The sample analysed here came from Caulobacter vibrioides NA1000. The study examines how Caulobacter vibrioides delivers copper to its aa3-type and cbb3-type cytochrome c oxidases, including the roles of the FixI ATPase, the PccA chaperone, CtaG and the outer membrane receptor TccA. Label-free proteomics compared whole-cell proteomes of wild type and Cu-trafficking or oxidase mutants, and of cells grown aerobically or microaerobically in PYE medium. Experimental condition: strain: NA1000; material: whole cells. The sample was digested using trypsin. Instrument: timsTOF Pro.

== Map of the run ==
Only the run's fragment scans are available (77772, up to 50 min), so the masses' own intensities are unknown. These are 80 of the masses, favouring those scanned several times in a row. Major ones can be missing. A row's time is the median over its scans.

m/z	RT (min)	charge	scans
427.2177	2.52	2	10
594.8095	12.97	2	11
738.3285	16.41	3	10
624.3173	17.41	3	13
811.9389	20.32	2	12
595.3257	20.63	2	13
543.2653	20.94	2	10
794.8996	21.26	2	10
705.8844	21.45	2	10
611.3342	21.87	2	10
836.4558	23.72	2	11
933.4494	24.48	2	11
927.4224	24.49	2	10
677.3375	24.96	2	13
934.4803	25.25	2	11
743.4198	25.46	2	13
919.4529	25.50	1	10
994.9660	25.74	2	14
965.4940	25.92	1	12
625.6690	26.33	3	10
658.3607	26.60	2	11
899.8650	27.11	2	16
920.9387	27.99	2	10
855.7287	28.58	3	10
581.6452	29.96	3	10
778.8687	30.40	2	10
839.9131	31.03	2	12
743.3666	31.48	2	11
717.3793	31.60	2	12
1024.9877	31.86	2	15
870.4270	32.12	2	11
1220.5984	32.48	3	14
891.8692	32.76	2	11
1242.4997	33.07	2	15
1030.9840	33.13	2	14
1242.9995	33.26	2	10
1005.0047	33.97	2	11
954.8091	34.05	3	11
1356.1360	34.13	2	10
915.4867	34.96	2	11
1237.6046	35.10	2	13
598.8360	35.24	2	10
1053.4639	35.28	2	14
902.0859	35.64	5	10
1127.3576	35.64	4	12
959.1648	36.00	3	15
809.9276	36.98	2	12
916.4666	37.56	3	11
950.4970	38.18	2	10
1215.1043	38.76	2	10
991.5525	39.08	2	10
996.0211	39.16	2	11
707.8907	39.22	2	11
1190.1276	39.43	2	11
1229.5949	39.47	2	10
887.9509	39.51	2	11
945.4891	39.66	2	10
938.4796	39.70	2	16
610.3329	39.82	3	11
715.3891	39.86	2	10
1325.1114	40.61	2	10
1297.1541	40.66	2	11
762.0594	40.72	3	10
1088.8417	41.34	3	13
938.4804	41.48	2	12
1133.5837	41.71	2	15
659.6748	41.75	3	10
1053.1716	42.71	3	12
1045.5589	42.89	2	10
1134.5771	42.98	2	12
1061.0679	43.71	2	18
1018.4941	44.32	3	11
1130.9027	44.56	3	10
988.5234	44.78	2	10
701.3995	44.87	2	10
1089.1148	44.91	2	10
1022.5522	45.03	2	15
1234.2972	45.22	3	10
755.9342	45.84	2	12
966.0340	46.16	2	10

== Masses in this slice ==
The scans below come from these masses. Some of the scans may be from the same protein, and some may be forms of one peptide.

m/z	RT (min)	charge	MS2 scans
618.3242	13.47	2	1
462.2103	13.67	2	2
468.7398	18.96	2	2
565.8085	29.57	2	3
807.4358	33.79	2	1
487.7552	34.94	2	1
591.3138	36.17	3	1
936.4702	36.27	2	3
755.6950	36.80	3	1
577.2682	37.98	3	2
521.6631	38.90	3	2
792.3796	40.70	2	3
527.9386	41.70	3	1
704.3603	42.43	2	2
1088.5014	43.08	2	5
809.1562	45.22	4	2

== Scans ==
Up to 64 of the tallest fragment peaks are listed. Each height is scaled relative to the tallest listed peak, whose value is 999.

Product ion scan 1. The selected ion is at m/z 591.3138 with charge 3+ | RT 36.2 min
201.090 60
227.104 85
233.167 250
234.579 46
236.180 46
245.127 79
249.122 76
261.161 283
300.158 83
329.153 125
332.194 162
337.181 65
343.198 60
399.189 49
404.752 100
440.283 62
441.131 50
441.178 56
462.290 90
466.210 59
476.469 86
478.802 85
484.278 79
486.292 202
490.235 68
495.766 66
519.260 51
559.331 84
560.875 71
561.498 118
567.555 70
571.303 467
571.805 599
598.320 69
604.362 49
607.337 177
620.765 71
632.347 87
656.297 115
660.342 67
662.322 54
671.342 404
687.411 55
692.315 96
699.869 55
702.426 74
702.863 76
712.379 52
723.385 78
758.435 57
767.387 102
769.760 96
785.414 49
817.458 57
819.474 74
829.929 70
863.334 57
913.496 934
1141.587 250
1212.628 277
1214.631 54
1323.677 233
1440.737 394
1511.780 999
Annotated peaks: y4 486.292, y8 913.496, y10 +PM 1141.587, y10 2+ 571.303, y11 +A 1212.628, y12 2+ +E 671.342, y13 +V 1440.737, y14 +A 1511.780, y15 2+ +F 829.929, b2 +LF 261.161, b3 +A 332.194, y12-H2O 1323.677, y12-H2O 2+ 662.322, a2 233.167, int PE 227.104, int AVE 300.158, int PMPD 441.178, y10 2+ 13C 571.805
Putative peptide: LFAVEAPMPDSKPELK, probability 0.99
Protein: Adenine DNA glycosylase (CCNA_00381, A0A0H3C6P6)

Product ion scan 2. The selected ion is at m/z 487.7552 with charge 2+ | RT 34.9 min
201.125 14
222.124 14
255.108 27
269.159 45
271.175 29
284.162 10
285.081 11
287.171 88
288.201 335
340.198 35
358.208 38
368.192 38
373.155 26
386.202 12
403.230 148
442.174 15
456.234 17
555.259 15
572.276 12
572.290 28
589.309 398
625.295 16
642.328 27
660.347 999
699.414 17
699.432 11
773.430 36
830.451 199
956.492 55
Annotated peaks: y2 +LR 288.201, y3 +D 403.230, y4 +W 589.309, y5 +A 660.347, y6 +I 773.430, y7 +G 830.451, b5 386.202, y2-NH3 271.175, b5-H2O 368.192, a5 358.208
Putative peptide: GSGIAWDLR, probability 0.99
Protein: NADH-quinone oxidoreductase subunit D (nuoD, Q9A6X4)

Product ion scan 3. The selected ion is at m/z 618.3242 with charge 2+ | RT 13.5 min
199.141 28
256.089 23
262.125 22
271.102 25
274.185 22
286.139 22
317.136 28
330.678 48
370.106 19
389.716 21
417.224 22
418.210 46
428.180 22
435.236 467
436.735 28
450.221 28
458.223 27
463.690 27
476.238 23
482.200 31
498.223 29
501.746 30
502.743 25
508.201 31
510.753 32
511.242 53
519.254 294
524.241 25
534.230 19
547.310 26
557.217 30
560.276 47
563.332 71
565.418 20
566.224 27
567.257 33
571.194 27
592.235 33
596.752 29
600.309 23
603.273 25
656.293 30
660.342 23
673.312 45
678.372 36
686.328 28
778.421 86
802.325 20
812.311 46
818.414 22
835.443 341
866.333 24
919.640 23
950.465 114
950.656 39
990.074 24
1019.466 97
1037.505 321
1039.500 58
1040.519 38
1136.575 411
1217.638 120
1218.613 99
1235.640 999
Annotated peaks: y3 +PYR 435.236, y4 +K 563.332, y6 +TN 778.421, y6 2+ 389.716, y7 +G 835.443, y8 +D 950.465, y9 +S 1037.505, y9 2+ 519.254, y10 +V 1136.575, b2 +VV 199.141, b5 +SDG 458.223, b7 +TN 673.312, y3-H2O 417.224, y3-NH3 418.210, y5-NH3 660.342, y5-NH3 2+ 330.678, y7-NH3 818.414, y10-NH3 2+ 560.276, b7-NH3 656.293, precursor 1235.640
Putative peptide: VVSDGTNKPYR, probability 0.99
Protein: NADH-quinone oxidoreductase subunit D (nuoD, Q9A6X4)

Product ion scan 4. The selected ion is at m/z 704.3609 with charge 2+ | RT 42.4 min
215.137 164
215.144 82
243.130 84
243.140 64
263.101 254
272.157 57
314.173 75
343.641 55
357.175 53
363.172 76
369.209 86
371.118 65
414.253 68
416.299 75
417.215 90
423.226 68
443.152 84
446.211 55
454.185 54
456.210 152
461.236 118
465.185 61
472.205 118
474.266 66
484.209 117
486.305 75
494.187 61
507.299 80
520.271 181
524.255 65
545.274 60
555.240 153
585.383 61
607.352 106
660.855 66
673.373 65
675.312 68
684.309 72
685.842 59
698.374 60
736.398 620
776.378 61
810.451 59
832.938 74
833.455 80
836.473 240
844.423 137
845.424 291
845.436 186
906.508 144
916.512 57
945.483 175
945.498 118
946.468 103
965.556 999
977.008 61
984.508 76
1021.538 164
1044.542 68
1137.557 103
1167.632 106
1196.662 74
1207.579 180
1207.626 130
Annotated peaks: y5 607.352, y6 +E 736.398, y8 +AV 906.508, y9 +D 1021.538, y11 +AD 1207.579, y12 2+ +I 660.855, b3 +SIA 272.157, b5-H2O 484.209, b6-H2O 555.240
Putative peptide: SIADDAVETFLAR, probability 0.99
Protein: TetR-family transcriptional regulator (CCNA_00967, A0A0H3C628)

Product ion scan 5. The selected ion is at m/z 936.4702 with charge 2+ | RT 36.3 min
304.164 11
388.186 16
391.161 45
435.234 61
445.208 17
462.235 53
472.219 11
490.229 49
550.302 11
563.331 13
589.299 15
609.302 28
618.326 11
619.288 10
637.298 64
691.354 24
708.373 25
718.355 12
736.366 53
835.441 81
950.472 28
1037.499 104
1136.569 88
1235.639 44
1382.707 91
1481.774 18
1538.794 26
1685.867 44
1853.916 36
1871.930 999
Against scan 3, this peptide measures about 636.29 Da heavier. Shared peaks include scan 3's y3, y4, y8 and y10. Moved by the same mass: that scan's b2 to 835.441 (b8 here).
Annotated peaks: y3 +PYR 435.234, y4 +K 563.331, y8 950.472, y10 +VS 1136.569, y11 +V 1235.639, y11 2+ 618.326, y12 +F 1382.707, y13 +V 1481.774, y14 +G 1538.794, y15 +F 1685.867, b4 391.161, b5 +V 490.229, b6 +F 637.298, b7 +V 736.366, b8 +V 835.441, b10 +SD 1037.499, b5-H2O 472.219, b6-H2O 619.288, b7-H2O 718.355, a5 462.235, a6 609.302, a7 708.373, precursor 1871.930, int FGV 304.164
Putative peptide: GEFGVFVVSDGTNKPYR, probability 0.99
Protein: NADH-quinone oxidoreductase subunit D (nuoD, Q9A6X4)

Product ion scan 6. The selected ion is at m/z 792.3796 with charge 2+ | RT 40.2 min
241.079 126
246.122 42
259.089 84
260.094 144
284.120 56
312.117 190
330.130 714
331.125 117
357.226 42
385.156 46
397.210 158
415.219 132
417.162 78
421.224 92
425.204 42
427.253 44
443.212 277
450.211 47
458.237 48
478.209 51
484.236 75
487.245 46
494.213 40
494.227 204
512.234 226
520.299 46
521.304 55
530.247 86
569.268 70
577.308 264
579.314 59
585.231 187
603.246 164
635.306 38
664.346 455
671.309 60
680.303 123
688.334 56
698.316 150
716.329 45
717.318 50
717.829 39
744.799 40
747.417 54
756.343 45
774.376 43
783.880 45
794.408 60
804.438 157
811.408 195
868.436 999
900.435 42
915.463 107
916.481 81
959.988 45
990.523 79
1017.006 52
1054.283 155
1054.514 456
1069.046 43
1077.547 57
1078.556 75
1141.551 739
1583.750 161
Annotated peaks: y3 +M(ox)VR 421.224, y4 +V 520.299, y5 +G 577.308, y6 +S 664.346, y7 +F 811.408, y8 +G 868.436, y9 +W 1054.514, y10 +S 1141.551, b2 +EE 259.089, b3 +A 330.130, b4 +I 443.212, b5 +S 530.247, b6 +W 716.329, y3-CH4SO 357.226, y7-CH4SO 747.417, y7-H2O 2+ 397.210, y8-CH4SO 804.438, y9-CH4SO 990.523, y10-CH4SO 1077.547, b2-H2O 241.079, b3-H2O 312.117, b4-H2O 425.204, b5-H2O 512.234, b6-H2O 698.316, a4 415.219, a6 688.334, precursor-NH3 2+ 783.880, precursor 1583.750, int AISW 458.237, int SWGF 478.209, y10-CH4SO 13C 1078.556
Putative peptide: EEAISWGFSGVM(ox)VR, probability 0.99
Protein: NADH-quinone oxidoreductase subunit D (nuoD, Q9A6X4)

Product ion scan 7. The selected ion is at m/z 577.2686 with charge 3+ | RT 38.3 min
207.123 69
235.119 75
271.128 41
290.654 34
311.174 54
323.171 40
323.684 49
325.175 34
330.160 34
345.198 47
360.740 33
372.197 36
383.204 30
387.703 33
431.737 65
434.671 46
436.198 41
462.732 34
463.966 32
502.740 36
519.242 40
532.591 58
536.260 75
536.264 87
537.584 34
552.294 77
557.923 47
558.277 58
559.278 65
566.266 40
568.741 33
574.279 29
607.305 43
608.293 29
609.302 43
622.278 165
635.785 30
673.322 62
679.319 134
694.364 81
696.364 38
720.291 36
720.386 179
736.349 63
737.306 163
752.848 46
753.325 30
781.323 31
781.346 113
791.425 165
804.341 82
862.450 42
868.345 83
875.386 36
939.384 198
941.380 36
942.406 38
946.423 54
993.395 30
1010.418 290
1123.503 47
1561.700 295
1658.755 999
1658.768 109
Annotated peaks: y3 +M(ox)NR 436.198, y4 +W 622.278, y5 +D 737.306, y6 +M 868.345, y6 2+ 434.671, y7 +A 939.384, y8 +A 1010.418, y9 +L 1123.503, y11 2+ +PH 679.319, y12 2+ +F 752.848, y13 +G 1561.700, y13 2+ 781.346, y14 +P 1658.755, b6 607.305, b7 +L 720.386, b8 +A 791.425, b9 +A 862.450, b9 2+ 431.737, y3-CH4SO 372.197, y4-CH4SO 558.277, y5-NH3 720.291, y7-CH4SO 875.386, y8-CH4SO 946.423, y8-NH3 993.395, int PH-CO 207.123, int PH 235.119, int PGFPH 536.264
Putative peptide: APGFPHLAAMDWM(ox)NR, probability 0.99
Protein: NADH-quinone oxidoreductase subunit D (nuoD, Q9A6X4)

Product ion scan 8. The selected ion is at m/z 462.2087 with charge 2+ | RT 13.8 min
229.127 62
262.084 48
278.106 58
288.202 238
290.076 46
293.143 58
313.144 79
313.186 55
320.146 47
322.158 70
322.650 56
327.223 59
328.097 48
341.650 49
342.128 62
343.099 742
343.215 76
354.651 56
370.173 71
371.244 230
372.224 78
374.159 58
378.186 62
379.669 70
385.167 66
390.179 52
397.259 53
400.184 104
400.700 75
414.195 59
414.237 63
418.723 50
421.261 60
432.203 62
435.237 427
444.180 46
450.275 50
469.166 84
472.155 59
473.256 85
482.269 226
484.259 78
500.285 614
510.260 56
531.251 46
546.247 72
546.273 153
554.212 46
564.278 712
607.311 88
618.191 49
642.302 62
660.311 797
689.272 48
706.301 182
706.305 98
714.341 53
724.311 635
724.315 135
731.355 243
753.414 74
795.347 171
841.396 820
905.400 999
Annotated peaks: y2 +LR 288.202, y3 +M(ox) 435.237, y4 +E 564.278, y5 +C(cam) 724.311, y6 +A 795.347, y4-CH4SO 500.285, y4-H2O 546.273, y5-CH4SO 660.311, y5-H2O 706.301
Putative peptide: QAC(cam)EM(ox)LR, probability 0.99
Protein: NADH-quinone oxidoreductase subunit D (nuoD, Q9A6X4)

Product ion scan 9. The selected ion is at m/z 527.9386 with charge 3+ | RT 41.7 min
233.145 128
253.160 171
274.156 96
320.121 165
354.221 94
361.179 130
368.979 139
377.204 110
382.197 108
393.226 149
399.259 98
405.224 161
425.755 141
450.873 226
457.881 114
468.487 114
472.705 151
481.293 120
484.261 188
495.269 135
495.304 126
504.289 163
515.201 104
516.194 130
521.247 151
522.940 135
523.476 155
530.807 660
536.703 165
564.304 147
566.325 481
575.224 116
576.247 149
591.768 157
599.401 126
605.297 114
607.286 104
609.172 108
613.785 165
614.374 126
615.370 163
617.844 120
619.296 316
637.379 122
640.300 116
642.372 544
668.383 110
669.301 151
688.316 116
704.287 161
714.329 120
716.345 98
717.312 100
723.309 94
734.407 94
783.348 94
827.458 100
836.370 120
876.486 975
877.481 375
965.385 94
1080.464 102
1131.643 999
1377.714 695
Annotated peaks: y2 +DW 320.121, b5 495.304, b6 +F 642.372, b8 +PH 876.486, b10 2+ +LA 530.807, b11 +A 1131.643, b11 2+ 566.325, b13 +MD 1377.714, y5-H2O 575.224, y6-H2O 688.316, a6 614.374, int HLAA 393.226, int FPHL 495.269, b8 13C 877.481
Putative peptide: IRAPGFPHLAAMDW, probability 0.99
Protein: NADH-quinone oxidoreductase subunit D (nuoD, Q9A6X4)

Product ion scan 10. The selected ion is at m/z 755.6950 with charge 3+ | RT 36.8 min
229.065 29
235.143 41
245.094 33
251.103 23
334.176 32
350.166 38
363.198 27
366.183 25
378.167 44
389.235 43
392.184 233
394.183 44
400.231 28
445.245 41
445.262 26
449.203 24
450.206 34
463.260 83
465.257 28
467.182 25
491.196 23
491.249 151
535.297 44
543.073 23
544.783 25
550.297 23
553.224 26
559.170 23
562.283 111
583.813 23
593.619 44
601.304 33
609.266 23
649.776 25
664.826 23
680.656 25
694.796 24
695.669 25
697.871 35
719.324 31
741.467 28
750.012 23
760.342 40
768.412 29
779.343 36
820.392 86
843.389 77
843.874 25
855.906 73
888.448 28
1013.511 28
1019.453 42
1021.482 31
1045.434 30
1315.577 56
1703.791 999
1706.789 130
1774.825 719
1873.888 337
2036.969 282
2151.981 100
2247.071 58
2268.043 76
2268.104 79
Annotated peaks: y3 +IEK 389.235, y9 2+ 544.783, y14 1703.791, y15 +A 1774.825, y16 +V 1873.888, y17 +Y 2036.969, y18 +D 2151.981, b3 +LDY 392.184, b4 +V 491.249, b5 +A 562.283, y11-NH3 2+ 664.826, y14-H2O 2+ 843.389, y14-NH3 2+ 843.874, precursor-NH3 3+ 750.012, int PM(ox) 245.094, int YVA 334.176, int DYV 378.167, int DYVA 449.203
Putative peptide: LDYVAPM(ox)NQEHAFC(cam)LAIEK, probability 0.90
Protein: NADH-quinone oxidoreductase subunit D (nuoD, Q9A6X4)

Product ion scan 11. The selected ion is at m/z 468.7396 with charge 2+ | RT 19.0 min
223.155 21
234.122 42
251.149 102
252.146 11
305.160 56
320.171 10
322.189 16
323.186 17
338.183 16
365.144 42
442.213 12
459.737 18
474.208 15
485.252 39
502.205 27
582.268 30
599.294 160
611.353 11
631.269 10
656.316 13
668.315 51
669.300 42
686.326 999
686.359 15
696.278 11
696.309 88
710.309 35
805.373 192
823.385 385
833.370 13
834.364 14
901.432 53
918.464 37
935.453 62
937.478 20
Annotated peaks: y2 +FR 322.189, y3 +Y 485.252, y4 +N 599.294, y5 +S 686.326, y6 +H 823.385, b2 +LH 251.149, b3 +S 338.183, y2-NH3 305.160, y4-NH3 582.268, y5-H2O 668.315, y5-NH3 669.300, y6-H2O 805.373, b3-H2O 320.171, a2 223.155, precursor-H2O 2+ 459.737, int SNY 365.144, int HSNY 502.205
Putative peptide: LHSNYFR, probability 0.99
Protein: NADH-quinone oxidoreductase subunit D (nuoD, Q9A6X4)

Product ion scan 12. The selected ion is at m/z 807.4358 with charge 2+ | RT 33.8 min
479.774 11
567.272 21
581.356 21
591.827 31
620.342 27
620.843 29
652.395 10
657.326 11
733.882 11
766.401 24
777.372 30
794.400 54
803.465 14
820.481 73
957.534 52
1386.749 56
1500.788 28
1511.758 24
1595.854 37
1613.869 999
Annotated peaks: y5 581.356, y6 +A 652.395, y8 +PA 820.481, y9 +H 957.534, y11 2+ +PQ 591.827, y12 2+ +G 620.342, y13 +F 1386.749, y14 +N 1500.788, b7 794.400, y8-NH3 803.465, b7-NH3 777.372, a7 766.401, precursor 1613.869, y12 2+ 13C 620.843
Putative peptide: INFGPQHPAAHGVLR, probability 0.99
Protein: NADH-quinone oxidoreductase subunit D (nuoD, Q9A6X4)

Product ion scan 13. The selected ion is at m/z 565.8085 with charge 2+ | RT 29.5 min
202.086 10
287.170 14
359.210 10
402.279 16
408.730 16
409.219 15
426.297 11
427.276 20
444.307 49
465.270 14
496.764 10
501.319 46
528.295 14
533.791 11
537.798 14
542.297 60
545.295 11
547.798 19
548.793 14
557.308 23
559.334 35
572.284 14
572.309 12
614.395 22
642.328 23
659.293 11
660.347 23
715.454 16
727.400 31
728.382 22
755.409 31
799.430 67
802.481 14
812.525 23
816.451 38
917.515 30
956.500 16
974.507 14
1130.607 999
Relative to scan 2, the neutral mass is about 156.11 Da heavier. Shifted by that mass: scan 2's y2 to 444.307 (y3 here), y3 to 559.334 (y4 here), y5 to 816.451 (y6 here).
Annotated peaks: y3 +LRR 444.307, y4 +D 559.334, y6 +AW 816.451, y6 2+ 408.730, y7 2+ +I 465.270, b3 +GSG 202.086, b6 +IAW 572.284, b9 +DLR 956.500, y3-H2O 426.297, y3-NH3 427.276, y5-H2O 727.400, y5-NH3 728.382, y6-NH3 799.430, y9-H2O 2+ 528.295, precursor 1130.607
Putative peptide: GSGIAWDLRR, probability 0.99
Protein: NADH-quinone oxidoreductase subunit D (nuoD, Q9A6X4)

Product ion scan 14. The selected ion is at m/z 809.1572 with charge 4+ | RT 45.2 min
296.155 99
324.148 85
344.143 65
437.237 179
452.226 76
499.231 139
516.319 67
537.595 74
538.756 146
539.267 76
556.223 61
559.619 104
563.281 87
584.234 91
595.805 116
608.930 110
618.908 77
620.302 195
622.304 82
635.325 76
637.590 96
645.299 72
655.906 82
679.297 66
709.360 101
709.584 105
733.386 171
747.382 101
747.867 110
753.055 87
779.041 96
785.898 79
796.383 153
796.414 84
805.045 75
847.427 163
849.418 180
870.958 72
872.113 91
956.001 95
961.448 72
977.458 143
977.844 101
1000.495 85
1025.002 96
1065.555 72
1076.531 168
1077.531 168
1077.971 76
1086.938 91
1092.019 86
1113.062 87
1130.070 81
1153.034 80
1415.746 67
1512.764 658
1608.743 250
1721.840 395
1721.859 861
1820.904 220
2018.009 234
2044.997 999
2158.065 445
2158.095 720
Annotated peaks: y5 620.302, y6 +I 733.386, y8 +ED 977.458, y9 +V 1076.531, y9 2+ 538.756, y13 1512.764, b4 452.226, b13 2+ 747.382, b14 +D 1608.743, b15 +L 1721.859, b18 +PPE 2044.997, b19 +L 2158.095, b20 3+ +V 753.055, b23 3+ +EDI 872.113, y13-H2O 2+ 747.867, b14-NH3 2+ 796.383, int VED 344.143, int LPPE 437.237, y9 13C 1077.531
Putative peptide: LHSNYFRPGGVHQDLPPELVEDIDTWAK, probability 0.90
Protein: NADH-quinone oxidoreductase subunit D (nuoD, Q9A6X4)

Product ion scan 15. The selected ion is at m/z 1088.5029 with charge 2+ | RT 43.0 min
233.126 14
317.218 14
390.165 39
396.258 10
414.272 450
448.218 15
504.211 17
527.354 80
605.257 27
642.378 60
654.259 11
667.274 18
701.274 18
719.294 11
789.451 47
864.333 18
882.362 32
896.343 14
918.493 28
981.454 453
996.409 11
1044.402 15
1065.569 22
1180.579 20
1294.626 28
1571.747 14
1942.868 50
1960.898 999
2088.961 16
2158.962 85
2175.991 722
Annotated peaks: y3 +LGK 317.218, y4 +P 414.272, y5 +I 527.354, y6 +D 642.378, y7 +F 789.451, y8 +E 918.493, y9 +F 1065.569, y10 +D 1180.579, y11 +N 1294.626, y13 +NY 1571.747, y16 +PYE 1960.898, y17 +Q 2088.961, b5 605.257, b6 +N 719.294, b7 +Y 882.362, b8 +N 996.409, y4-H2O 396.258, y16-H2O 1942.868, precursor 2175.991, int PYE 390.165, int PYEN 504.211, int PYENY 667.274
Putative peptide: SQPYENYNDFEFDIPLGK, probability 0.99
Protein: NADH-quinone oxidoreductase subunit D (nuoD, Q9A6X4)

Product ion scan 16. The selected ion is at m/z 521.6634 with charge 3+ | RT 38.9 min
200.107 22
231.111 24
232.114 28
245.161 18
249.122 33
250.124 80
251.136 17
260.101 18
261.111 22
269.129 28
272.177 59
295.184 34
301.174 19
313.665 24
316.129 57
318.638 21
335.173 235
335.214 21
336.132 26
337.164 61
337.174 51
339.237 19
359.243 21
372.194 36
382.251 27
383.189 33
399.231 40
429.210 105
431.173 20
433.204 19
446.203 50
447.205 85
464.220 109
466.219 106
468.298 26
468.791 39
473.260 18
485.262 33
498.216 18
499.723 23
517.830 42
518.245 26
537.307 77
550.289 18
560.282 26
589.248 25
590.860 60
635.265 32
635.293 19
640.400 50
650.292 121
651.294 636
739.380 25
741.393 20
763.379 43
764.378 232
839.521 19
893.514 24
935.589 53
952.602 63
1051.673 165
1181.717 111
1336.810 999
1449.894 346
Annotated peaks: y8 952.602, y9 +V 1051.673, y10 2+ +E 590.860, y11 2+ +V 640.400, y12 +G 1336.810, y13 +L 1449.894, b10 2+ 517.830, y8-NH3 935.589, y8-NH3 2+ 468.298
Putative peptide: LLGVEVPIRGQIIR, probability 0.99
Protein: NADH-quinone oxidoreductase subunit D (nuoD, Q9A6X4)

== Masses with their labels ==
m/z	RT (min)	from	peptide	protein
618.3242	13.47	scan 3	VVSDGTNKPYR	nuoD
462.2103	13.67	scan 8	QAC(cam)EM(ox)LR	nuoD
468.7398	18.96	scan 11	LHSNYFR	nuoD
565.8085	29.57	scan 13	GSGIAWDLRR	nuoD
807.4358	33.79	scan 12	INFGPQHPAAHGVLR	nuoD
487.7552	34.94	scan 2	GSGIAWDLR	nuoD
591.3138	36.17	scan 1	LFAVEAPMPDSKPELK	Adenine DNA glycosylase (A0A0H3C6P6)
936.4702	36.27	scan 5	GEFGVFVVSDGTNKPYR	nuoD
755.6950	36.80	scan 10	LDYVAPM(ox)NQEHAFC(cam)LAIEK	nuoD
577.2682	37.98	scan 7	APGFPHLAAMDWM(ox)NR	nuoD
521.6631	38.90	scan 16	LLGVEVPIRGQIIR	nuoD
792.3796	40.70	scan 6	EEAISWGFSGVM(ox)VR	nuoD
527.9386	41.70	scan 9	IRAPGFPHLAAMDW	nuoD
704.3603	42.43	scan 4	SIADDAVETFLAR	TetR-family transcriptional regulator (A0A0H3C628)
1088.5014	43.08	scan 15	SQPYENYNDFEFDIPLGK	nuoD
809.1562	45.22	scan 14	LHSNYFRPGGVHQDLPPELVEDIDTWAK	nuoD

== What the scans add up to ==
- Scans 2, 3, 5, 6, 7, 8, 9, 10, 11, 12, 13, 14, 15 and 16: 14 peptides of NADH-quinone oxidoreductase subunit D (nuoD, Q9A6X4). These scans cover residues 15-29, 72-104, 155-182, 214-255, 279-285, 340-356 and 359-375 of its 398 residues.